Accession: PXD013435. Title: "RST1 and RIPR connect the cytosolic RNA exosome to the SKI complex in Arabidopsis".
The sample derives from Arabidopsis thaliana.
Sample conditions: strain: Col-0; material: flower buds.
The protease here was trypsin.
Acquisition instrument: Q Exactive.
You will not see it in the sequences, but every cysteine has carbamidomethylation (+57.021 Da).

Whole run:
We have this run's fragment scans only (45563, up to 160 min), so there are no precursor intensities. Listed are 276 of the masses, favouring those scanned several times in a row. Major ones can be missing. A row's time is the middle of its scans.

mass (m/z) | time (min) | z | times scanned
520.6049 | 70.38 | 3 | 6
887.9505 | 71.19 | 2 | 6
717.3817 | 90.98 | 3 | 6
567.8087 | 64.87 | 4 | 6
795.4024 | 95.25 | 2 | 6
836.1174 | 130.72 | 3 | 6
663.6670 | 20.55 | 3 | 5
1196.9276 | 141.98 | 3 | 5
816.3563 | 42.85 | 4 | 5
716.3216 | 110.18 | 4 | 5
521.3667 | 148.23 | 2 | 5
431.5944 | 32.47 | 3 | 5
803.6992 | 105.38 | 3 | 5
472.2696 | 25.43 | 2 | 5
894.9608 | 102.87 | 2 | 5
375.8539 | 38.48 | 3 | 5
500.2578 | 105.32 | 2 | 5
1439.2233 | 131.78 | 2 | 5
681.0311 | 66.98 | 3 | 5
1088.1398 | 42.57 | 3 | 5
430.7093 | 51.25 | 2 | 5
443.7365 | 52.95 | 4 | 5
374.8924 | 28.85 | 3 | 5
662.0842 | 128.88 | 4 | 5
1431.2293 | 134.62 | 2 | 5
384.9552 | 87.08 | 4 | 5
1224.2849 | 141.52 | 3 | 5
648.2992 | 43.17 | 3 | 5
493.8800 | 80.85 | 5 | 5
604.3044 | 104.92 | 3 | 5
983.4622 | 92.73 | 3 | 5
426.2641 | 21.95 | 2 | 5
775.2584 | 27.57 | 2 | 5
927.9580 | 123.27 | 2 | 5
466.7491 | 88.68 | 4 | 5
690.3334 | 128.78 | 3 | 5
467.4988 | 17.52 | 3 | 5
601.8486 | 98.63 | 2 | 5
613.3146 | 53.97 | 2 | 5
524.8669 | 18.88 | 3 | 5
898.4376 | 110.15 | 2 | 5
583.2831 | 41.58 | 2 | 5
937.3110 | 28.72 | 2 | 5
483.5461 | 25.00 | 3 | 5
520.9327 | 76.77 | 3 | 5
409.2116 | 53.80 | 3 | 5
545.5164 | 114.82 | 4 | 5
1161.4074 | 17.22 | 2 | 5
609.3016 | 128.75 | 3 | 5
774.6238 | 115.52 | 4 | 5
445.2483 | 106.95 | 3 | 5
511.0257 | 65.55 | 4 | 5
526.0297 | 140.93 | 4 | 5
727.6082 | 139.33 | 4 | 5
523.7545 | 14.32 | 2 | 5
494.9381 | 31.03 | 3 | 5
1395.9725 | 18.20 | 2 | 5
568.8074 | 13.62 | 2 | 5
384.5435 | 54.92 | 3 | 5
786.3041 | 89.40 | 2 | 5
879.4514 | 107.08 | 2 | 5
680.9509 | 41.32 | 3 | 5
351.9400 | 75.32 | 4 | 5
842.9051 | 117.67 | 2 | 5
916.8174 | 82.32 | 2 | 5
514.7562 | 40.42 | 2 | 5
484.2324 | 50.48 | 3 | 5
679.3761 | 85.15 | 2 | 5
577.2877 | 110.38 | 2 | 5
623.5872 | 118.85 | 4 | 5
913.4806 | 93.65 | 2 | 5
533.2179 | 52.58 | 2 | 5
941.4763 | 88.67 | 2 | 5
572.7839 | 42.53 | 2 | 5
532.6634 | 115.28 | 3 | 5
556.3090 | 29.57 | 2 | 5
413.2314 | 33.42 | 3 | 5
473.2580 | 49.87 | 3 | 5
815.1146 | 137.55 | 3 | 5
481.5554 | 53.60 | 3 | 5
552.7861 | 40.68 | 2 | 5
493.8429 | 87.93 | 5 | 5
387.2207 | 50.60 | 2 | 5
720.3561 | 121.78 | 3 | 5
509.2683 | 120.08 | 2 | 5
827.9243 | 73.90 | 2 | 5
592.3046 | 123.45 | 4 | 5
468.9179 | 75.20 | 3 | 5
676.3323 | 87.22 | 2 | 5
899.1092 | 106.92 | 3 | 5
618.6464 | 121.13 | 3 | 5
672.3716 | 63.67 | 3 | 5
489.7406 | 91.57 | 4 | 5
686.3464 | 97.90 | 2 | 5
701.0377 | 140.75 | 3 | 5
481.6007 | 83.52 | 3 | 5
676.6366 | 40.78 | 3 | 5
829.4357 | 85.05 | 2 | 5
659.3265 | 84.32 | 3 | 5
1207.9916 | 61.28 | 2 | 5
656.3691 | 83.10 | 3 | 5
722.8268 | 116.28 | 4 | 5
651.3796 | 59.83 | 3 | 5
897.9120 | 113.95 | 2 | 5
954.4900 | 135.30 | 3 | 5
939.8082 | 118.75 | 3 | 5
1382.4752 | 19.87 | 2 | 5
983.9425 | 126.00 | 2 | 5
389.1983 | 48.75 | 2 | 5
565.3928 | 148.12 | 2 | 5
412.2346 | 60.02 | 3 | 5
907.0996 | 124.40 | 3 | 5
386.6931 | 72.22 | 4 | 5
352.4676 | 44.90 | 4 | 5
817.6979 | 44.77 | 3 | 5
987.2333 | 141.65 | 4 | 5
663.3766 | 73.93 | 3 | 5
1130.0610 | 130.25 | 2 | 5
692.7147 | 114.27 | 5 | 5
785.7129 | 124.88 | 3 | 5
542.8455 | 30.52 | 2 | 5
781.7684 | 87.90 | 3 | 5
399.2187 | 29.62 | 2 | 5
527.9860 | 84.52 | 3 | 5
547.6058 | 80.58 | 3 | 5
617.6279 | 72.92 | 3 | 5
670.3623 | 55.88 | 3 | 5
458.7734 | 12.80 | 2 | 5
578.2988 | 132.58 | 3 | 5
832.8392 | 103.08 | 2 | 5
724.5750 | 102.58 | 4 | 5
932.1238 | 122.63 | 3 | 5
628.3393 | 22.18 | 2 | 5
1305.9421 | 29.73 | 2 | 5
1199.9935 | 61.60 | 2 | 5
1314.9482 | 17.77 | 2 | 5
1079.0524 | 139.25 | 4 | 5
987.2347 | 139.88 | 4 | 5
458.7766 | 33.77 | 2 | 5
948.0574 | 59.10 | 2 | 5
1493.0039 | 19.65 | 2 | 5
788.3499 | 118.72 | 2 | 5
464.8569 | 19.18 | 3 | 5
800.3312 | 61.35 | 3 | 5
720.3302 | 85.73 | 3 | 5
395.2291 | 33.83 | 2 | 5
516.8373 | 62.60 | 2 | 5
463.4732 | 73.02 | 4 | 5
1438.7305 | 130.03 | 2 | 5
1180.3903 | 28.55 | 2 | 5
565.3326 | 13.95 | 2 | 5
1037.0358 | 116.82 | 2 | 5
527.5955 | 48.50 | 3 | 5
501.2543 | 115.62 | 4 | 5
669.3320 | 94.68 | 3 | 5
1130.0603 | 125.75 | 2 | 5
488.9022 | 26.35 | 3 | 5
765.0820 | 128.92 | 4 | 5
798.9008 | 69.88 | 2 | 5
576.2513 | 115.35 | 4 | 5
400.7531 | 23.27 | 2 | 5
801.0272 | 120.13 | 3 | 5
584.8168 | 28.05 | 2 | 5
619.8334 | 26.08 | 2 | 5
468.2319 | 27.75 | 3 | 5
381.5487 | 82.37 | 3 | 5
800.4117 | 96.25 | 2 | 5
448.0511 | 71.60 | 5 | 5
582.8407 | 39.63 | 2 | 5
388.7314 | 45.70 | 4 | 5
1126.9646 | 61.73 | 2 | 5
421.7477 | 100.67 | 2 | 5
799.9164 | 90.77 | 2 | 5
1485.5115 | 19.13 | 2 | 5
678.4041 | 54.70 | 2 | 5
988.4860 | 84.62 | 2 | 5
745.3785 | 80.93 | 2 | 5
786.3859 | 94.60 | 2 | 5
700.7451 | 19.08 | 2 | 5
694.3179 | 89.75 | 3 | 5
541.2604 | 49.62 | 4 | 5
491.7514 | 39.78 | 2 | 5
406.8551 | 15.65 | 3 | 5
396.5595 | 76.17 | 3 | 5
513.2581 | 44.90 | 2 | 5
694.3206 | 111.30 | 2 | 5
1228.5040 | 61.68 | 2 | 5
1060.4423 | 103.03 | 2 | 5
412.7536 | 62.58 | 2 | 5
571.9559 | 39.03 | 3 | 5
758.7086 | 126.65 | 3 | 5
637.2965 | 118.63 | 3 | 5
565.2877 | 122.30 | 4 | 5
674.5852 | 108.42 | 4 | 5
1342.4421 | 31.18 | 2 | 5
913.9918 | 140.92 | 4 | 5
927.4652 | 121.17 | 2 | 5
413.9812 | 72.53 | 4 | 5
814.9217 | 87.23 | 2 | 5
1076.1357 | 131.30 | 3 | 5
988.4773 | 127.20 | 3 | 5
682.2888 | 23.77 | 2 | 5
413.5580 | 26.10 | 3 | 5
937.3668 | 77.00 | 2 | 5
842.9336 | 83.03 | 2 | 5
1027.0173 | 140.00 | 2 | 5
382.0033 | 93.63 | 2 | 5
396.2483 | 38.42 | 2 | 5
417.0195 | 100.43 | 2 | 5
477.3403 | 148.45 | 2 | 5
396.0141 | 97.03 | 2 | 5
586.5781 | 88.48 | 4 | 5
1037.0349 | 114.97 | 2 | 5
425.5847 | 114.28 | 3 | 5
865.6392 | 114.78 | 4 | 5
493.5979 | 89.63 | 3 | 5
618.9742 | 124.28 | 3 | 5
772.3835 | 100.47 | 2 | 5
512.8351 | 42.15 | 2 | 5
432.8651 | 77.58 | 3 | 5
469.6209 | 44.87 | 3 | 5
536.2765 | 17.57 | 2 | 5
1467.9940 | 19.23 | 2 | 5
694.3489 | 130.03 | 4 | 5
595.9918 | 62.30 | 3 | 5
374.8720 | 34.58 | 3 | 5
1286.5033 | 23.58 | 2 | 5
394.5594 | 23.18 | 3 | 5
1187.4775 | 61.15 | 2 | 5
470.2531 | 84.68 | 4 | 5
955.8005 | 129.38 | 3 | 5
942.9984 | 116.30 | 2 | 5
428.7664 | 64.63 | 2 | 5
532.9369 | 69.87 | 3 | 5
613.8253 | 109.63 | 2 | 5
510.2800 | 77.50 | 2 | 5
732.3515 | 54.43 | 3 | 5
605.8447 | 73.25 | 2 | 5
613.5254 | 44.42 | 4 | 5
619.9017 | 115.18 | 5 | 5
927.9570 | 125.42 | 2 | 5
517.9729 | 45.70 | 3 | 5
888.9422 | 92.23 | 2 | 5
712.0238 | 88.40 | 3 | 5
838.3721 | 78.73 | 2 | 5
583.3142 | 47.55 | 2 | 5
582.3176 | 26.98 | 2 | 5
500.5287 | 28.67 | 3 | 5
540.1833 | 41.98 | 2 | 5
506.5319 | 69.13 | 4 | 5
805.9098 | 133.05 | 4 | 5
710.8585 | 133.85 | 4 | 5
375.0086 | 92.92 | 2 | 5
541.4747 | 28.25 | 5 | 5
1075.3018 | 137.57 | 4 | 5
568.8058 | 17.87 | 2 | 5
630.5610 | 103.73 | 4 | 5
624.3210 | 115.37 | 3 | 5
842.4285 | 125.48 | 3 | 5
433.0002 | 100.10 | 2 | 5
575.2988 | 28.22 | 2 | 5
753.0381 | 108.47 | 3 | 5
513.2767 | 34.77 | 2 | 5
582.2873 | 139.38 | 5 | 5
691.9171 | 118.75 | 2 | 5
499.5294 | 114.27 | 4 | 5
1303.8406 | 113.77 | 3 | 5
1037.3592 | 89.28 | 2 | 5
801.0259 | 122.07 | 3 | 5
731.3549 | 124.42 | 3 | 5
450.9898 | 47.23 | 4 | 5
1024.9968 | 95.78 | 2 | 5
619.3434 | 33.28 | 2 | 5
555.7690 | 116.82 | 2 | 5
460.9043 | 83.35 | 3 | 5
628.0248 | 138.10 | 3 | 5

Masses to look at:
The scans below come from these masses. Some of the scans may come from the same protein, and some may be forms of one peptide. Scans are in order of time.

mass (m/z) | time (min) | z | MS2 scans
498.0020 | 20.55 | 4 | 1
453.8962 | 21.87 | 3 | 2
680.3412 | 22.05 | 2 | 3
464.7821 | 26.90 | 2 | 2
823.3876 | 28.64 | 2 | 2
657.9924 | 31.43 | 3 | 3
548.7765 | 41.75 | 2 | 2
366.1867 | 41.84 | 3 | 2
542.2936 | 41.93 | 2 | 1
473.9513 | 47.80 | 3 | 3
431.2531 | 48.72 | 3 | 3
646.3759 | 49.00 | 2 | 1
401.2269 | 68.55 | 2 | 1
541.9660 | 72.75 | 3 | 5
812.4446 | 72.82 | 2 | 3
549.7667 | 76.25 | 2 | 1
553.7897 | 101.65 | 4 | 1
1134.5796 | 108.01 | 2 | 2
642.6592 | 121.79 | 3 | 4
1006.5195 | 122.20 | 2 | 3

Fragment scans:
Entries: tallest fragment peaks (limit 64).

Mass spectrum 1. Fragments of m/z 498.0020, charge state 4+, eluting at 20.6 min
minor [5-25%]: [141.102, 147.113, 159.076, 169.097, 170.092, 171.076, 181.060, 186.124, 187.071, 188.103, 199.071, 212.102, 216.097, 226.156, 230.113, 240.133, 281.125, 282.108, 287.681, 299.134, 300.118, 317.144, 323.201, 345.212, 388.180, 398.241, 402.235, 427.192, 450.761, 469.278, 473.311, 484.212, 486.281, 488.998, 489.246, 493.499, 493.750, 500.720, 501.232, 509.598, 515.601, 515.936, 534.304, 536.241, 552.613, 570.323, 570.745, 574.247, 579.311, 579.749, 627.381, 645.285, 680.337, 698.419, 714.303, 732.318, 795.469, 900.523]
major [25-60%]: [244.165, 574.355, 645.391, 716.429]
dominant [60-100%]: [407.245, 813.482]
Peak assignments: y_1 +K 147.113; y_2 +P 244.165; y_3 +T 345.212; y_4 +K 473.311; y_5 +T 574.355; y_5²⁺ 287.681; y_6 +A 645.391; y_6²⁺ 323.201; y_7 +A 716.429; y_8 +P 813.482; y_8²⁺ 407.245; y_9²⁺ +S 450.761; y_10²⁺ +A 486.281; y_12²⁺ +GE 579.311; y_14²⁺ +SD 680.337; y_16³⁺ +GK 515.601; b_2 +QS 216.097; b_3 +T 317.144; y_2-H2O 226.156; y_6-H2O 627.381; y_7-H2O 698.419; y_8-H2O 795.469; y_8-H2O²⁺ 398.241; b_2-NH3 199.071; b_3-H2O 299.134; b_3-NH3 300.118; b_4-H2O 427.192; b_5-H2O 484.212; b_10-H2O²⁺ 500.720; b_11-H2O²⁺ 536.241; b_12-H2O²⁺ 579.749; a_2 188.103; precursor-H2O⁴⁺ 493.499; precursor-NH3⁴⁺ 493.750; int(PA-CO) 141.102; int(AS) 159.076; int(PA) 169.097; int(GK) 186.124; int(GE) 187.071; int(TQ-H2O) 212.102; int(TQ) 230.113; int(PAA) 240.133; int(GKSD) 388.180; int(ATKT) 402.235; int(PAATK) 469.278; int(PAATKT) 570.323; y_16³⁺ isotope 515.936
Proposed peptide: QSTQGKSDGEASPAATKTPK, 99%
From: NAD(P)H-quinone oxidoreductase subunit O, chloroplastic (ndhO, Q9S829)

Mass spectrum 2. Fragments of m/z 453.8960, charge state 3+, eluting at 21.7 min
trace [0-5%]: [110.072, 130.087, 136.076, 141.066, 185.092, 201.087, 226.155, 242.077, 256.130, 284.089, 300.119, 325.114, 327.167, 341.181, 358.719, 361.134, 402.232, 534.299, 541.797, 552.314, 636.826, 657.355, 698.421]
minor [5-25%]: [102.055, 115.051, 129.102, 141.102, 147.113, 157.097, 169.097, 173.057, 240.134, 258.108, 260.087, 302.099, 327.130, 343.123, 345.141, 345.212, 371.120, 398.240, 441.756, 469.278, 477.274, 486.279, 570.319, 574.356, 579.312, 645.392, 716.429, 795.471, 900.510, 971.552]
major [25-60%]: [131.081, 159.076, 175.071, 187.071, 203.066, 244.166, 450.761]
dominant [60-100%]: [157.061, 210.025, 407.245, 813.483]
Relative to scan 1, this peptide measures about 629.31 Da lighter. Recurring here: that scan's y_5, y_6, y_7, y_8, y_8²⁺, y_9²⁺, y_10²⁺ and y_12²⁺.
Peak assignments: y_1 +K 147.113; y_2 +P 244.166; y_3 +T 345.212; y_5 +TK 574.356; y_6 +A 645.392; y_7 +A 716.429; y_7²⁺ 358.719; y_8 +P 813.483; y_8²⁺ 407.245; y_9 +S 900.510; y_9²⁺ 450.761; y_10 +A 971.552; y_10²⁺ 486.279; y_12²⁺ +GE 579.312; y_13²⁺ +D 636.826; b_2 +SD 203.066; b_3 +G 260.087; y_1-H2O 129.102; y_1-NH3 130.087; y_2-H2O 226.155; y_7-H2O 698.421; y_8-H2O 795.471; y_8-H2O²⁺ 398.240; y_9-H2O²⁺ 441.756; y_10-H2O²⁺ 477.274; y_11-H2O²⁺ 541.797; b_3-H2O 242.077; b_4-H2O 371.120; a_2 175.071; int(AS-CO) 131.081; int(AS-H2O) 141.066; int(PA-CO) 141.102; int(SP-CO) 157.097; int(AS) 159.076; int(PA) 169.097; int(DG) 173.057; int(SP) 185.092; int(GE) 187.071; int(EA) 201.087; int(PAA) 240.134; int(ASP) 256.130; int(GEA) 258.108; int(DGE-H2O) 284.089; int(DGE) 302.099; int(ASPA) 327.167; int(PAAT) 341.181; int(GEAS) 345.141; int(ATKT) 402.232; int(PAATK) 469.278; immonium E 102.055
Proposed peptide: SDGEASPAATKTPK, 99%
From: NAD(P)H-quinone oxidoreductase subunit O, chloroplastic (ndhO, Q9S829)

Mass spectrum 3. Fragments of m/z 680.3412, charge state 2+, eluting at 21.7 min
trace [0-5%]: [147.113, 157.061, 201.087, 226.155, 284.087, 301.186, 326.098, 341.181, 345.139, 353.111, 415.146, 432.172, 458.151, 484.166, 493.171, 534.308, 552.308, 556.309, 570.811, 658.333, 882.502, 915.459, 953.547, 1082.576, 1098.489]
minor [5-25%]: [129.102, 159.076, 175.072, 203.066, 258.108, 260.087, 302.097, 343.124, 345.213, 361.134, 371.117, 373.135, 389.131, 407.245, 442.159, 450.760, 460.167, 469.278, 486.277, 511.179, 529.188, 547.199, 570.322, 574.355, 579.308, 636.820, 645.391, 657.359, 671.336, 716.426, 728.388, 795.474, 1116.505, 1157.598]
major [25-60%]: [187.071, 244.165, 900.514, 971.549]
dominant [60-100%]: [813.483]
Same neutral mass as scan 2, in a different charge state and at about the same time. The peaks in common include scan 2's y_8, y_8²⁺, y_9, y_9²⁺, y_10, y_10²⁺, y_12²⁺ and y_13²⁺.
Peak assignments: y_1 +K 147.113; y_2 +P 244.165; y_3 +T 345.213; y_5 +TK 574.355; y_6 +A 645.391; y_7 +A 716.426; y_8 +P 813.483; y_8²⁺ 407.245; y_9 +S 900.514; y_9²⁺ 450.760; y_10 +A 971.549; y_10²⁺ 486.277; y_12²⁺ +GE 579.308; y_13²⁺ +D 636.820; b_2 +SD 203.066; b_3 +G 260.087; b_4 +E 389.131; b_5 +A 460.167; b_6 +S 547.199; b_12 1116.505; y_1-H2O 129.102; y_2-H2O 226.155; y_8-H2O 795.474; y_9-H2O 882.502; y_10-H2O 953.547; y_11-H2O 1082.576; b_4-H2O 371.117; b_5-H2O 442.159; b_6-H2O 529.188; a_2 175.072; a_4 361.134; a_5 432.172; precursor-H2O²⁺ 671.336; int(AS) 159.076; int(GE) 187.071; int(EA) 201.087; int(GEA) 258.108; int(DGE-H2O) 284.087; int(ATK) 301.186; int(DGE) 302.097; int(PAAT) 341.181; int(GEAS) 345.139; int(DGEA) 373.135; int(PAATK) 469.278; int(PAATKT) 570.322
Proposed peptide: SDGEASPAATKTPK, 99%
From: NAD(P)H-quinone oxidoreductase subunit O, chloroplastic (ndhO, Q9S829)

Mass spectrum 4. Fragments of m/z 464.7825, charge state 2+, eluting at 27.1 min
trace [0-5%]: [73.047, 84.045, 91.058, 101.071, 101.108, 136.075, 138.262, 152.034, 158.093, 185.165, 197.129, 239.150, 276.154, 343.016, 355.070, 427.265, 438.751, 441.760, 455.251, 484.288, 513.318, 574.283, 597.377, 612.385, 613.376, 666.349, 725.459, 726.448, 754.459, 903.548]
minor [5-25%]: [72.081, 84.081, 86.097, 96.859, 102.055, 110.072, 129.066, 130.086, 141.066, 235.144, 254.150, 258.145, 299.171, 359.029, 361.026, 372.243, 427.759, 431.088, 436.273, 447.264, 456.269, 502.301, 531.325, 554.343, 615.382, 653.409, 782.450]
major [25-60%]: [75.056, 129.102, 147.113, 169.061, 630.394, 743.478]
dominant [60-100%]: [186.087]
Peak assignments: y_1 +K 147.113; y_2 +E 276.154; y_4 +RV 531.325; y_5 +V 630.394; y_6 +I 743.478; y_6²⁺ 372.243; y_7²⁺ +Q 436.273; b_2 +GQ 186.087; b_3 +I 299.171; b_5 +VR 554.343; b_6 +V 653.409; b_7 +E 782.450; y_1-H2O 129.102; y_1-NH3 130.086; y_2-H2O 258.145; y_4-H2O 513.318; y_5-H2O 612.385; y_6-H2O 725.459; y_6-NH3 726.448; y_7-H2O²⁺ 427.265; y_7-NH3²⁺ 427.759; b_2-NH3 169.061; a_2 158.093; a_7 754.459; precursor-NH3²⁺ 456.269; int(VRVE) 484.288; immonium V 72.081; immonium E-H2O 84.045; immonium K-NH3 84.081; immonium L/I 86.097; immonium Q 101.071; immonium K 101.108; immonium E 102.055
Proposed peptide: GQIVRVEK, 99%
From: NAD(P)H-quinone oxidoreductase subunit O, chloroplastic (ndhO, Q9S829)

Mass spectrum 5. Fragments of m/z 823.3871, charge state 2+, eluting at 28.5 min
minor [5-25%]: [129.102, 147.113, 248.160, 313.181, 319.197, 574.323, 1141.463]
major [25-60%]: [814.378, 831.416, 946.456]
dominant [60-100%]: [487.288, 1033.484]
Peak assignments: y_1 +K 147.113; y_2 +T 248.160; y_3 +A 319.197; y_5 +PA 487.288; y_6 +S 574.323; y_9 +GEA 831.416; y_10 +D 946.456; y_11 +S 1033.484; y_1-H2O 129.102; b_12-H2O 1141.463; precursor-H2O²⁺ 814.378
Proposed peptide: [-17.0265]-QSTQGKSDGEASPAATK, 99%
From: NAD(P)H-quinone oxidoreductase subunit O, chloroplastic (ndhO, Q9S829)

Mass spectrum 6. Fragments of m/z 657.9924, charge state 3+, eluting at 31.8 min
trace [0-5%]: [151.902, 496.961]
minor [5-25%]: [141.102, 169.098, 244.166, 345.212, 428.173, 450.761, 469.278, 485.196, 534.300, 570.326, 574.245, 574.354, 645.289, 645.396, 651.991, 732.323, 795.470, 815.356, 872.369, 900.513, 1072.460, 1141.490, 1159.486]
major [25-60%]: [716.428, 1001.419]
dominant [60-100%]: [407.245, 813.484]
Relative to scan 1, this peptide measures about 17.02 Da lighter. Recurring here: that scan's y_2, y_3, y_5, y_6, y_7, y_8, y_8²⁺ and y_9²⁺.
Peak assignments: y_2 +PK 244.166; y_3 +T 345.212; y_5 +TK 574.354; y_6 +A 645.396; y_7 +A 716.428; y_8 +P 813.484; y_8²⁺ 407.245; y_9 +S 900.513; y_9²⁺ 450.761; b_4 428.173; b_5 +G 485.196; b_8 +KSD 815.356; b_9 +G 872.369; b_10 +E 1001.419; b_11 +A 1072.460; b_12 +S 1159.486; y_8-H2O 795.470; b_12-H2O 1141.490; precursor-H2O³⁺ 651.991; int(PA-CO) 141.102; int(PA) 169.098; int(PAATK) 469.278; int(PAATKT) 570.326
Proposed peptide: [-17.0265]-QSTQGKSDGEASPAATKTPK, 99%
From: NAD(P)H-quinone oxidoreductase subunit O, chloroplastic (ndhO, Q9S829)

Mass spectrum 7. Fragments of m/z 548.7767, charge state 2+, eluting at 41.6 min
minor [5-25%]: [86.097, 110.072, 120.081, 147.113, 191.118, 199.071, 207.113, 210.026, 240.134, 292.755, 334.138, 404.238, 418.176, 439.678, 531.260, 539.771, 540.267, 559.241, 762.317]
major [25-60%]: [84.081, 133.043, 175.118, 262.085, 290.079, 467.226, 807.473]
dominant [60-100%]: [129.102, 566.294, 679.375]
Peak assignments: y_1 +R 175.118; y_3 +YE 467.226; y_4 +V 566.294; y_5 +L 679.375; y_6 +K 807.473; y_6²⁺ 404.238; b_2 +CE 290.079; b_3 +K 418.176; b_4 +L 531.260; a_1 133.043; a_2 262.085; precursor-H2O²⁺ 539.771; precursor-NH3²⁺ 540.267; immonium K-NH3 84.081; immonium L/I 86.097
Proposed peptide: CEKLVYER, 99%
From: NAD(P)H-quinone oxidoreductase subunit O, chloroplastic (ndhO, Q9S829)

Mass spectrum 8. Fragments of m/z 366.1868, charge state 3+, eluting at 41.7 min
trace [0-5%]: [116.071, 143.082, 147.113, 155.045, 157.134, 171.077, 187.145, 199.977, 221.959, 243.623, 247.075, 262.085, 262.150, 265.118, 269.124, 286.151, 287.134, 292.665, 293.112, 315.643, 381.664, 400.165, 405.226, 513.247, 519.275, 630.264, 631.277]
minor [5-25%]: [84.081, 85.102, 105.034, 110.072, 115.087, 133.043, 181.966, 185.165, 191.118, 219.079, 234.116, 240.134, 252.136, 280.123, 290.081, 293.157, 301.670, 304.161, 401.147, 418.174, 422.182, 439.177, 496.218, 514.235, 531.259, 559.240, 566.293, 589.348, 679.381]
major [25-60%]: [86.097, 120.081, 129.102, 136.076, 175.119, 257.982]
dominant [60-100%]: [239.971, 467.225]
Same neutral mass as scan 7, in a different charge state and at about the same time. The peaks in common include scan 7's b_2, b_3, b_4, y_1, y_3, y_4 and y_5.
Peak assignments: y_1 +R 175.119; y_2 +E 304.161; y_3 +Y 467.225; y_3²⁺ 234.116; y_4 +V 566.293; y_5 +L 679.381; b_2 +CE 290.081; b_3 +K 418.174; b_4 +L 531.259; y_2-H2O 286.151; y_2-NH3 287.134; b_3-H2O 400.165; b_3-NH3 401.147; b_4-H2O 513.247; b_4-NH3 514.235; a_1 133.043; a_2 262.085; int(YE-CO) 265.118; int(YE) 293.112; immonium K-NH3 84.081; immonium L/I 86.097; immonium Y 136.076
Proposed peptide: CEKLVYER, 99%
From: NAD(P)H-quinone oxidoreductase subunit O, chloroplastic (ndhO, Q9S829)

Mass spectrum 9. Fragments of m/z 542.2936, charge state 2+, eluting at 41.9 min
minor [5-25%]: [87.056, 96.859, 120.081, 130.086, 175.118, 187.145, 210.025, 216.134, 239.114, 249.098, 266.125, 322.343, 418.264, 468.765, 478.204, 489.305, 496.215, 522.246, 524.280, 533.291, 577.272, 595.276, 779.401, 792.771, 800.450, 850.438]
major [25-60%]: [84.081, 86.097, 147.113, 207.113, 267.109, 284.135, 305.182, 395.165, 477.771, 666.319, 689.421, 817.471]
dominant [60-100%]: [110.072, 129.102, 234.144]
Peak assignments: y_1 +K 147.113; y_2 +S 234.144; y_3 +A 305.182; y_4 +L 418.264; y_5 +A 489.305; y_7 +TV 689.421; y_8 +Q 817.471; y_9²⁺ +H 477.771; b_2 +[+42.0106]-SH 267.109; b_3 +Q 395.165; b_4 +T 496.215; b_5 +V 595.276; b_6 +A 666.319; b_7 +L 779.401; b_8 +A 850.438; y_1-H2O 129.102; y_1-NH3 130.086; y_2-H2O 216.134; y_8-NH3 800.450; y_9-H2O²⁺ 468.765; b_2-H2O 249.098; b_4-H2O 478.204; b_5-H2O 577.272; a_2 239.114; precursor-H2O²⁺ 533.291; int(HQ) 266.125; immonium K-NH3 84.081; immonium L/I 86.097; immonium H 110.072
Proposed peptide: [+42.0106]-SHQTVALASK, 99%
From: Probable peroxygenase 7 (PXG7, B3H7A9)

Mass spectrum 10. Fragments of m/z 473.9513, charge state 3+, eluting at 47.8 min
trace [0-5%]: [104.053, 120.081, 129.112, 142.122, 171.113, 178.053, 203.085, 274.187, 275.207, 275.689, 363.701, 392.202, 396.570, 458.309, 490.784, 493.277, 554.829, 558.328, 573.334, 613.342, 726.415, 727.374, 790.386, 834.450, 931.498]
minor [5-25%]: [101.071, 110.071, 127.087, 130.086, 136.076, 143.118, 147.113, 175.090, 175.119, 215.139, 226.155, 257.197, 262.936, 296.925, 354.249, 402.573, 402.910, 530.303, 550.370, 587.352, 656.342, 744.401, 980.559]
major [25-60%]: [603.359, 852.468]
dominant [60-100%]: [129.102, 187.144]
Peak assignments: y_1 +K 147.113; y_2 +K 275.207; y_4 +SM 493.277; y_5 +Y 656.342; y_7 +PV 852.468; y_8 +K 980.559; y_8²⁺ 490.784; y_9²⁺ +K 554.829; y_10²⁺ +P 603.359; y_10³⁺ 402.573; b_2 +TL 215.139; y_1-H2O 129.102; y_1-NH3 130.086; y_2-H2O 257.197; y_7-H2O 834.450; b_5-H2O 550.370; b_5-H2O²⁺ 275.689; a_2 187.144; int(PK) 226.155; int(PKK) 354.249; immonium M 104.053; immonium Y 136.076; y_10³⁺ isotope 402.910
Proposed peptide: TLPKKPVYSMKK, 99%
From: NAD(P)H-quinone oxidoreductase subunit O, chloroplastic (ndhO, Q9S829)

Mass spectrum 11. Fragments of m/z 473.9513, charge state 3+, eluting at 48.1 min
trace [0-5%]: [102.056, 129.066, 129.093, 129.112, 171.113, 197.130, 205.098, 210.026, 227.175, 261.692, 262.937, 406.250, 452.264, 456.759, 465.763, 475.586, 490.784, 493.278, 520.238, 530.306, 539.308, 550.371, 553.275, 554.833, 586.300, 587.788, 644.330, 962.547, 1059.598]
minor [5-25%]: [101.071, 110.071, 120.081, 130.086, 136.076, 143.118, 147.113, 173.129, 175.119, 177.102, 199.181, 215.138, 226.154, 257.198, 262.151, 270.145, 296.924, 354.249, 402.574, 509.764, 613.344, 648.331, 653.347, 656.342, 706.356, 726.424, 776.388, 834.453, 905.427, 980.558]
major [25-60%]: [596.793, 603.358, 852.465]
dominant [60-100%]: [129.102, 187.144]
The same precursor as scan 10 and at about the same time. Recurring here: that scan's y_4, y_5, y_7, y_8, y_8²⁺, y_9²⁺, y_10²⁺ and y_10³⁺.
Peak assignments: y_1 +K 147.113; y_3 +MK 406.250; y_4 +S 493.278; y_5 +Y 656.342; y_7 +PV 852.465; y_8 +K 980.558; y_8²⁺ 490.784; y_9²⁺ +K 554.833; y_10²⁺ +P 603.358; y_10³⁺ 402.574; b_2 +TL 215.138; y_1-H2O 129.102; y_1-NH3 130.086; y_2-H2O 257.198; y_7-H2O 834.453; y_8-H2O 962.547; b_2-H2O 197.130; b_5-H2O 550.371; a_2 187.144; int(PK) 226.154; int(PKK) 354.249; int(PVYSMK) 706.356; immonium Y 136.076
Proposed peptide: TLPKKPVYSMKK, 99%
From: NAD(P)H-quinone oxidoreductase subunit O, chloroplastic (ndhO, Q9S829)
Probable second peptide in the scan: IISSIEQKEESR/3 at m/z 473.59, with y_1 175.119; b_2 227.175; y_2 262.151; y_4 520.238; y_5 648.331; y_6 776.388; y_7 905.427

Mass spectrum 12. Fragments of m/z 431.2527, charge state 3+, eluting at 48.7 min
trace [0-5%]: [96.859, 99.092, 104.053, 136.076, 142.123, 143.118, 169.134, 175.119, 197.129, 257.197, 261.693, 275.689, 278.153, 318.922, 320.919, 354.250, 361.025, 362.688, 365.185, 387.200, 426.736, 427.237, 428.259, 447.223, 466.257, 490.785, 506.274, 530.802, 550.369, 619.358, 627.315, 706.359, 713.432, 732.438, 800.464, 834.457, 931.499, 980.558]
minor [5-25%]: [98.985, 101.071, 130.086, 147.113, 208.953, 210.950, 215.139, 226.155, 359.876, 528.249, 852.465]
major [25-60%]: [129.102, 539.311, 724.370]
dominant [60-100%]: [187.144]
Against scan 10, the neutral mass is about 128.10 Da lighter. Shared peaks include that scan's b_2 and y_1. Shifted by that mass, divided by the ion's charge: scan 10's y_4 to 365.185 (y_3 here), y_5 to 528.249 (y_4 here), y_7 to 724.370 (y_6 here), y_8 to 852.465 (y_7 here), y_8²⁺ to 426.736 (y_7²⁺ here).
Peak assignments: y_1 +K 147.113; y_2 +M 278.153; y_3 +S 365.185; y_4 +Y 528.249; y_5 +V 627.315; y_6 +P 724.370; y_6²⁺ 362.688; y_7 +K 852.465; y_7²⁺ 426.736; y_8 +K 980.558; y_8²⁺ 490.785; y_9²⁺ +P 539.311; y_9³⁺ 359.876; b_2 +TL 215.139; y_1-H2O 129.102; y_1-NH3 130.086; y_6-H2O 706.359; y_7-H2O 834.457; y_9-NH3²⁺ 530.802; b_2-H2O 197.129; b_5-H2O 550.369; b_5-H2O²⁺ 275.689; a_2 187.144; int(PK) 226.155; int(KK) 257.197; int(PKK) 354.250; int(PVYS) 447.223; int(PKKPVY) 713.432; immonium M 104.053; immonium Y 136.076; y_7²⁺ isotope 427.237
Proposed peptide: TLPKKPVYSMK, 99%
From: NAD(P)H-quinone oxidoreductase subunit O, chloroplastic (ndhO, Q9S829)

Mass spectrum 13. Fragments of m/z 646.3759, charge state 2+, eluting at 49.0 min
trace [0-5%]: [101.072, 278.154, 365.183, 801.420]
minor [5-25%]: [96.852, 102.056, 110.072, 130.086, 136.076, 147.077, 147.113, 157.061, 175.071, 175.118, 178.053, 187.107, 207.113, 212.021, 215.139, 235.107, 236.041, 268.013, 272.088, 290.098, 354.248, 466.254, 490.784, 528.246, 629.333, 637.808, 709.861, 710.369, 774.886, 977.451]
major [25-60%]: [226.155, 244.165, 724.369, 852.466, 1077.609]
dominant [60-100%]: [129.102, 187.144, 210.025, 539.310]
Same neutral mass as scan 12, in a different charge state and at about the same time. The peaks in common include scan 12's y_1, y_2, y_3, y_4, y_6, y_7, y_8²⁺ and y_9²⁺.
Peak assignments: y_1 +K 147.113; y_2 +M 278.154; y_3 +S 365.183; y_4 +Y 528.246; y_6 +PV 724.369; y_7 +K 852.466; y_8²⁺ +K 490.784; y_9 +P 1077.609; y_9²⁺ 539.310; b_2 +TL 215.139; y_1-H2O 129.102; y_1-NH3 130.086; a_2 187.144; int(PK) 226.155; int(PKK) 354.248; immonium Y 136.076
Proposed peptide: TLPKKPVYSMK, 99%
From: NAD(P)H-quinone oxidoreductase subunit O, chloroplastic (ndhO, Q9S829)

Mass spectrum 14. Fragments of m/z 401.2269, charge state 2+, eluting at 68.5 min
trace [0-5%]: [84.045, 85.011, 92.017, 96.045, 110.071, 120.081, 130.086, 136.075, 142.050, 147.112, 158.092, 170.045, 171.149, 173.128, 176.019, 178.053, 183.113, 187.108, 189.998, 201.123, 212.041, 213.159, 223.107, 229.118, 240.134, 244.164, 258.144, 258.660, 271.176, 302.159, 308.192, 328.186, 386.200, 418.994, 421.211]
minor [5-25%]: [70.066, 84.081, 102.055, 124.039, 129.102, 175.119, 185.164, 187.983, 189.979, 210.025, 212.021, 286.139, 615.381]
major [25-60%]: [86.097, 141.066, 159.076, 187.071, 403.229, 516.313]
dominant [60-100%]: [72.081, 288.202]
Peak assignments: y_1 +R 175.119; y_2 +L 288.202; y_3 +D 403.229; y_4 +L 516.313; y_4²⁺ 258.660; y_5 +V 615.381; y_5²⁺ 308.192; b_2 +GE 187.071; b_3 +V 286.139; y_1-NH3 158.092; y_2-NH3 271.176; y_3-NH3 386.200; a_2 159.076; a_3 258.144; int(VL-CO) 185.164; int(EV-CO) 201.123; int(VL) 213.159; int(EV) 229.118; int(VLD) 328.186; immonium V 72.081; immonium E-H2O 84.045; immonium L/I 86.097; immonium E 102.055
Proposed peptide: GEVLDLR, 70%
From: NAD(P)H-quinone oxidoreductase subunit O, chloroplastic (ndhO, Q9S829), if the peptide is right

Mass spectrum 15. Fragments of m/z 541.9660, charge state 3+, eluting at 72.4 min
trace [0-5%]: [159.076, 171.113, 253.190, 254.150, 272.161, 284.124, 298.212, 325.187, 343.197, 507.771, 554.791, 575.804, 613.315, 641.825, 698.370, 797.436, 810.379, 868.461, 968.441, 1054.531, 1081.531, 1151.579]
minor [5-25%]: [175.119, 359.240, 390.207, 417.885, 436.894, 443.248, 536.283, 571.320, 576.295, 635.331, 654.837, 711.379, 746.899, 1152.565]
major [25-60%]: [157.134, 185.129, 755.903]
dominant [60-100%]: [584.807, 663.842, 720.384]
Peak assignments: y_1 +R 175.119; y_3 +AI 359.240; y_5 +PD 571.320; y_8²⁺ +ASR 443.248; y_9²⁺ +E 507.771; y_10²⁺ +G 536.283; y_11²⁺ +P 584.807; y_12²⁺ +T 635.331; y_13²⁺ +G 663.842; y_14²⁺ +I 720.384; y_15²⁺ +A 755.903; b_2 +IA 185.129; b_3 +I 298.212; y_8-NH3 868.461; y_10-NH3 1054.531; y_11-NH3 1151.579; y_11-NH3²⁺ 576.295; y_13-H2O²⁺ 654.837; y_14-H2O²⁺ 711.379; y_15-H2O²⁺ 746.899; a_2 157.134; int(GT) 159.076; int(IG) 171.113; int(IGT-H2O) 254.150; int(IGT) 272.161; int(PGE) 284.124; int(AIGT) 343.197
Proposed peptide: IAIGTPGEASRPDAIR, 99%
From: Aquaporin TIP1-3 (TIP1-3, O82598)

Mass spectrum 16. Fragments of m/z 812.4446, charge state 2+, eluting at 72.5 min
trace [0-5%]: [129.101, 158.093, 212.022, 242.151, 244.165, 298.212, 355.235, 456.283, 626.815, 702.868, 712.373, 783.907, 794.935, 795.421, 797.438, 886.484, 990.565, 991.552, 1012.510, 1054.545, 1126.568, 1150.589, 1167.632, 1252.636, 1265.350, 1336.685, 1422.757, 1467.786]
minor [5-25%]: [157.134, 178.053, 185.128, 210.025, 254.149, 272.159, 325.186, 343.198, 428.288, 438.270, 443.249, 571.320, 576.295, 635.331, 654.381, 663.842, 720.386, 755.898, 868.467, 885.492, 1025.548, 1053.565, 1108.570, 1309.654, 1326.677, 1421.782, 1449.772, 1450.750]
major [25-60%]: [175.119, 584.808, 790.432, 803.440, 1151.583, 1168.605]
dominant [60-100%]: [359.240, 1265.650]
Same neutral mass as scan 15, in a different charge state and at about the same time. Shared peaks include scan 15's y_3, y_5, y_8²⁺, y_11²⁺, y_12²⁺, y_13²⁺, y_14²⁺ and y_15²⁺.
Peak assignments: y_1 +R 175.119; y_3 +AI 359.240; y_5 +PD 571.320; y_8 +ASR 885.492; y_8²⁺ 443.249; y_11 +PGE 1168.605; y_11²⁺ 584.808; y_12²⁺ +T 635.331; y_13 +G 1326.677; y_13²⁺ 663.842; y_14²⁺ +I 720.386; y_15²⁺ +A 755.898; b_2 +IA 185.128; b_3 +I 298.212; b_4 +G 355.235; b_5 +T 456.283; b_11 1053.565; b_13 +PD 1265.650; b_14 +A 1336.685; b_15 +I 1449.772; y_1-NH3 158.093; y_8-NH3 868.467; y_11-H2O 1150.589; y_11-NH3 1151.583; y_11-NH3²⁺ 576.295; y_12-NH3 1252.636; y_12-NH3²⁺ 626.815; y_13-NH3 1309.654; b_5-H2O 438.270; a_2 157.134; a_5 428.288; a_15 1421.782; precursor-H2O²⁺ 803.440; int(AIG) 242.151; int(IGT-H2O) 254.149; int(IGT) 272.159; int(AIGT) 343.198
Proposed peptide: IAIGTPGEASRPDAIR, 99%
From: Aquaporin TIP1-3 (TIP1-3, O82598)

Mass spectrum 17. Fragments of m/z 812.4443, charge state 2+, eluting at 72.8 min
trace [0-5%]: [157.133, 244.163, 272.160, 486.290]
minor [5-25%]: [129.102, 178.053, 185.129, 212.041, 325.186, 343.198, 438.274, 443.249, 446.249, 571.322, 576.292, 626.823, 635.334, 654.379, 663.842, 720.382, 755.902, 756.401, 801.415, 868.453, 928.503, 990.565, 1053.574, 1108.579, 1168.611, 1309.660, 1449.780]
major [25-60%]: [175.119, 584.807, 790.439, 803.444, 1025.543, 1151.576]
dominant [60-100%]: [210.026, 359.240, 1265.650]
The same precursor as scan 16 and at about the same time. Recurring here: that scan's y_5, y_8²⁺, y_11, y_11²⁺, y_12²⁺, y_13²⁺, y_14²⁺ and y_15²⁺.
Peak assignments: y_1 +R 175.119; y_3 +AI 359.240; y_5 +PD 571.322; y_8²⁺ +ASR 443.249; y_11 +PGE 1168.611; y_11²⁺ 584.807; y_12²⁺ +T 635.334; y_13²⁺ +G 663.842; y_14²⁺ +I 720.382; y_15²⁺ +A 755.902; b_2 +IA 185.129; b_11 1053.574; b_13 +PD 1265.650; b_15 +AI 1449.780; y_11-NH3 1151.576; y_11-NH3²⁺ 576.292; y_12-NH3²⁺ 626.823; y_13-NH3 1309.660; b_5-H2O 438.274; a_2 157.133; precursor-H2O²⁺ 803.444; int(IGT) 272.160; int(AIGT) 343.198; y_15²⁺ isotope 756.401
Proposed peptide: IAIGTPGEASRPDAIR, 99%
From: Aquaporin TIP1-3 (TIP1-3, O82598)

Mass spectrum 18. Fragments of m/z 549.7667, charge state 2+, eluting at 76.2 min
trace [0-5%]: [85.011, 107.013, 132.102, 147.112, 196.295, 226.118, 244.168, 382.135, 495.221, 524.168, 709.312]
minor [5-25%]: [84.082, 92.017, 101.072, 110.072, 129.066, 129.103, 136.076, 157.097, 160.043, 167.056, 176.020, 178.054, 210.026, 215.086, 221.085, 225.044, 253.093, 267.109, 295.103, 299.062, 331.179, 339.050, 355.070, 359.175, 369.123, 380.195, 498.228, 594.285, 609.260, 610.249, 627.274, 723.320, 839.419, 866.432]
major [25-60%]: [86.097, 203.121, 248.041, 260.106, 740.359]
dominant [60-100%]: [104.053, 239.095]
Peak assignments: y_1 +L 132.102; y_4 +HDN 498.228; y_5 +E 627.274; y_6 +I 740.359; y_7 +V 839.419; b_2 +GA 129.066; b_3 +M 260.106; b_4 +V 359.175; y_5-H2O 609.260; y_5-NH3 610.249; a_2 101.072; a_4 331.179; int(HD) 253.093; int(EH) 267.109; int(IEH) 380.195; int(EHD) 382.135; int(IEHD) 495.221; immonium L/I 86.097; immonium M 104.053; immonium H 110.072
Proposed peptide: GAMVIEHDNL, 99%
From: Photosynthetic NDH subunit of subcomplex B 2, chloroplastic (PNSB2, Q94AQ8)

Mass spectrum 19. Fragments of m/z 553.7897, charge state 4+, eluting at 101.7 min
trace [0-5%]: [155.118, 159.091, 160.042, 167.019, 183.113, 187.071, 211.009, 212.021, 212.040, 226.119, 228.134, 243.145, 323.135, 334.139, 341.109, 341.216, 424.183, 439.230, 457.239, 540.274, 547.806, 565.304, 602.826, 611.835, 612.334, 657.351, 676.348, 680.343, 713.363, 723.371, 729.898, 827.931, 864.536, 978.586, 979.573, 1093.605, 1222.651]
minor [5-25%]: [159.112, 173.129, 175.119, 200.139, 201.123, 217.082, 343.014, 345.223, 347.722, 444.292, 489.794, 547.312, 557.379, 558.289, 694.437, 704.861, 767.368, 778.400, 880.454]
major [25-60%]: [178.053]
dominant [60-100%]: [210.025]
Peak assignments: y_1 +R 175.119; y_3 +GI 345.223; y_4 +V 444.292; y_5 +I 557.379; y_6 +H 694.437; y_6²⁺ 347.722; y_8 +GI 864.536; y_10 +GG 978.586; y_10²⁺ 489.794; y_11 +D 1093.605; y_11²⁺ 547.312; y_12 +E 1222.651; y_12²⁺ 611.835; y_13²⁺ +E 676.348; y_14²⁺ +G 704.861; y_15²⁺ +F 778.400; y_16²⁺ +V 827.931; b_2 +VT 201.123; b_5 +DNK 558.289; b_6 +V 657.351; y_12-H2O²⁺ 602.826; b_2-H2O 183.113; b_5-H2O 540.274; a_2 173.129; int(GGI) 228.134; int(FGE) 334.139; int(DNKV) 457.239; y_12²⁺ isotope 612.334
Proposed peptide: VTDNKVFGEEDGGGIHIVGIR, 99%
From: Zinc transporter 4, chloroplastic (ZIP4, O04089)

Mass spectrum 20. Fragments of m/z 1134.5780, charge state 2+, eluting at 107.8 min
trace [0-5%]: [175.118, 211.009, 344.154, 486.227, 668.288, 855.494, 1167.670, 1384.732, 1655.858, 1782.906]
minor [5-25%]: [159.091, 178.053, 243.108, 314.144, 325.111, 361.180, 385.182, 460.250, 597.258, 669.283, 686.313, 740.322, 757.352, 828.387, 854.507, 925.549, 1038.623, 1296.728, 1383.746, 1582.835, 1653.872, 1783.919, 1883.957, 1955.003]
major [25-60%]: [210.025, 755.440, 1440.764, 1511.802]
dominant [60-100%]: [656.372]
Peak assignments: y_1 +R 175.118; y_3 +GE 361.180; y_4 +V 460.250; y_6 +PV 656.372; y_7 +V 755.440; y_8 +V 854.507; y_9 +A 925.549; y_10 +I 1038.623; y_11 +E 1167.670; y_12 +E 1296.728; y_13 +S 1383.746; y_14 +G 1440.764; y_15 +A 1511.802; y_16 +A 1582.835; y_17 +A 1653.872; y_18 +E 1782.906; y_19 +T 1883.957; y_20 +A 1955.003; b_2 +NQ 243.108; b_3 +A 314.144; b_4 +A 385.182; b_5 +T 486.227; b_7 +EA 686.313; b_8 +A 757.352; b_9 +A 828.387; y_3-NH3 344.154; b_6-H2O 597.258; b_7-H2O 668.288; b_7-NH3 669.283; b_8-NH3 740.322; y_18 isotope 1783.919
Proposed peptide: NQAATEAAAGSEEIAVVPVVGER, 99%
From: Zinc transporter 4, chloroplastic (ZIP4, O04089)

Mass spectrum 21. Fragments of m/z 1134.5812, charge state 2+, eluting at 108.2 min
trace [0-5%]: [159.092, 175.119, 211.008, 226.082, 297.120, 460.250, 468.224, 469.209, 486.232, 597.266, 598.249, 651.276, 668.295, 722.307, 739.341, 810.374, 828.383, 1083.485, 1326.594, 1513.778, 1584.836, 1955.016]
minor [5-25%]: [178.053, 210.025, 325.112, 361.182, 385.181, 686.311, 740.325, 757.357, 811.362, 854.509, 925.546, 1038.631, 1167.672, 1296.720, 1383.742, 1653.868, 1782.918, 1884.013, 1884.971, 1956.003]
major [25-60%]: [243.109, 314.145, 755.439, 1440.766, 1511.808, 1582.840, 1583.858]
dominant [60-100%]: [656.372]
The same precursor as scan 20 and at about the same time. Shared peaks include scan 20's y_12, y_13, y_14, y_15, y_16, y_17, y_18 and y_20.
Peak assignments: y_1 +R 175.119; y_3 +GE 361.182; y_4 +V 460.250; y_6 +PV 656.372; y_7 +V 755.439; y_8 +V 854.509; y_9 +A 925.546; y_10 +I 1038.631; y_11 +E 1167.672; y_12 +E 1296.720; y_13 +S 1383.742; y_14 +G 1440.766; y_15 +A 1511.808; y_16 +A 1582.840; y_17 +A 1653.868; y_18 +E 1782.918; y_20 +AT 1955.016; b_2 +NQ 243.109; b_3 +A 314.145; b_4 +A 385.181; b_5 +T 486.232; b_7 +EA 686.311; b_9 +AA 828.383; b_2-NH3 226.082; b_3-NH3 297.120; b_5-H2O 468.224; b_5-NH3 469.209; b_6-H2O 597.266; b_6-NH3 598.249; b_7-H2O 668.295; b_8-H2O 739.341; b_8-NH3 740.325; b_9-H2O 810.374; b_9-NH3 811.362; b_14-NH3 1326.594; y_20 isotope 1956.003
Proposed peptide: NQAATEAAAGSEEIAVVPVVGER, 99%
From: Zinc transporter 4, chloroplastic (ZIP4, O04089)

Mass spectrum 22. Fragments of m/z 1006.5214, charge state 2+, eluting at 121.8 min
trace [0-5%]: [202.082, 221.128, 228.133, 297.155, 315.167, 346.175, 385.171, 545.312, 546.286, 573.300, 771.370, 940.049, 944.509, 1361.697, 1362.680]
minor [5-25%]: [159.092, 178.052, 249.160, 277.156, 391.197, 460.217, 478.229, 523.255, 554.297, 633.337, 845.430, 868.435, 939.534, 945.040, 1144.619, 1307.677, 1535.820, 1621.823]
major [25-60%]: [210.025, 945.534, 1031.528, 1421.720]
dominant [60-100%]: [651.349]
Peak assignments: y_4 554.297; y_5 +P 651.349; y_7 +GH 845.430; y_8 +V 944.509; y_9 +S 1031.528; y_10 +L 1144.619; y_11 +Y 1307.677; y_12 +N 1421.720; y_14 +SI 1621.823; b_2 +YL 277.156; b_3 +N 391.197; b_4 +S 478.229; b_12 1361.697; b_4-H2O 460.217; b_5-H2O 573.300; a_2 249.160; int(NS) 202.082; int(LN) 228.133; int(LNS-H2O) 297.155; int(LNS) 315.167
Proposed peptide: YLNSINYLSVGHPPFYK, 99%
From: NAD(P)H-quinone oxidoreductase subunit O, chloroplastic (ndhO, Q9S829)

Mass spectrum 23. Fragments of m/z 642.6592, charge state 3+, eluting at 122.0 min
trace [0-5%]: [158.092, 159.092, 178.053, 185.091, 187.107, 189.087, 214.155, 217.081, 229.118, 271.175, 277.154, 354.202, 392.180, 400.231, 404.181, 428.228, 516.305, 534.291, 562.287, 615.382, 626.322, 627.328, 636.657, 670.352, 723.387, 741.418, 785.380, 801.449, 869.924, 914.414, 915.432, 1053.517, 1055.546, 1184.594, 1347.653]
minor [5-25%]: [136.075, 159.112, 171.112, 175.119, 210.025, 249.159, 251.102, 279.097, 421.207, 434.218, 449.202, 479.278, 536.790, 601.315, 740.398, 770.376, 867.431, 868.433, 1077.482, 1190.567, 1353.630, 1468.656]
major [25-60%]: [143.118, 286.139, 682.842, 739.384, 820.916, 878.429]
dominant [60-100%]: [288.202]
Peak assignments: y_1 +R 175.119; y_2 +L 288.202; y_5 +VLD 615.382; y_7 +GE 801.449; y_8²⁺ +R 479.278; y_9²⁺ +D 536.790; y_10²⁺ +E 601.315; y_11²⁺ +Y 682.842; y_12²⁺ +I 739.384; y_13²⁺ +Y 820.916; y_14²⁺ +D 878.429; b_2 +GL 171.112; b_3 +D 286.139; b_4 +Y 449.202; b_5 +I 562.287; y_1-NH3 158.092; y_2-NH3 271.175; y_9-NH3 1055.546; y_10-NH3 1184.594; y_11-NH3 1347.653; y_14-NH3²⁺ 869.924; a_2 143.118; a_4 421.207; a_5 534.291; precursor-H2O³⁺ 636.657; int(LD) 229.118; int(YI-CO) 249.159; int(DY-CO) 251.102; int(YI) 277.154; int(DY) 279.097; int(LDY) 392.180; immonium Y 136.075
Proposed peptide: GLDYIYEDRGEVLDLR, 99%
From: NAD(P)H-quinone oxidoreductase subunit O, chloroplastic (ndhO, Q9S829)
Probable second peptide in the scan: QWLIQAMGGAPSGPEAGPR/3 at m/z 641.66, with y_4 400.231; b_3 428.228; y_6 626.322; y_8 770.376; y_9 867.431

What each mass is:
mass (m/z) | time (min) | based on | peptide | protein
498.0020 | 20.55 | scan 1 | QSTQGKSDGEASPAATKTPK | ndhO
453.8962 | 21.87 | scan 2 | SDGEASPAATKTPK | ndhO
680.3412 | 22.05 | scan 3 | SDGEASPAATKTPK | ndhO
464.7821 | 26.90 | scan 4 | GQIVRVEK | ndhO
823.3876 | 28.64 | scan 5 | [-17.0265]-QSTQGKSDGEASPAATK | ndhO
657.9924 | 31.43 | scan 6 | [-17.0265]-QSTQGKSDGEASPAATKTPK | ndhO
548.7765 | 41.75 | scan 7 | CEKLVYER | ndhO
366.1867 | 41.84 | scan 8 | CEKLVYER | ndhO
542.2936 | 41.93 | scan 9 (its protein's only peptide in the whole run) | [+42.0106]-SHQTVALASK | PXG7 (rests on one peptide)
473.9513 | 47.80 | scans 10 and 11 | TLPKKPVYSMKK | ndhO
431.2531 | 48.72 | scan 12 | TLPKKPVYSMK | ndhO
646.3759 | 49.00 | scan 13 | TLPKKPVYSMK | ndhO
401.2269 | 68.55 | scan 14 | GEVLDLR (uncertain) | ndhO, if the peptide is right
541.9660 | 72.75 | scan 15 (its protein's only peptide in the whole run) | IAIGTPGEASRPDAIR | TIP1-3 (rests on one peptide)
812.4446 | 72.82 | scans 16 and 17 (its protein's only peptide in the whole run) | IAIGTPGEASRPDAIR | TIP1-3 (rests on one peptide)
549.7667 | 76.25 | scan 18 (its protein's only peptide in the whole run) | GAMVIEHDNL | PNSB2 (rests on one peptide)
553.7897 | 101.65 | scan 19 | VTDNKVFGEEDGGGIHIVGIR | ZIP4
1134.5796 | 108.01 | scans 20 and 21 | NQAATEAAAGSEEIAVVPVVGER | ZIP4
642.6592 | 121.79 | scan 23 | GLDYIYEDRGEVLDLR | ndhO
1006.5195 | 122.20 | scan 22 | YLNSINYLSVGHPPFYK | ndhO

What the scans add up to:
- Scans 1, 2, 3, 4, 5, 6, 7, 8, 10, 11, 12, 13, 22 and 23: 9 peptides of NAD(P)H-quinone oxidoreductase subunit O, chloroplastic (ndhO, Q9S829). These scans cover residues 46-85, 88-120 and 150-157 of its 158 residues. Scan 14 may belong here too.
- Scans 19, 20 and 21: 2 peptides of Zinc transporter 4, chloroplastic (ZIP4, O04089). These scans cover residues 134-177 of its 374 residues.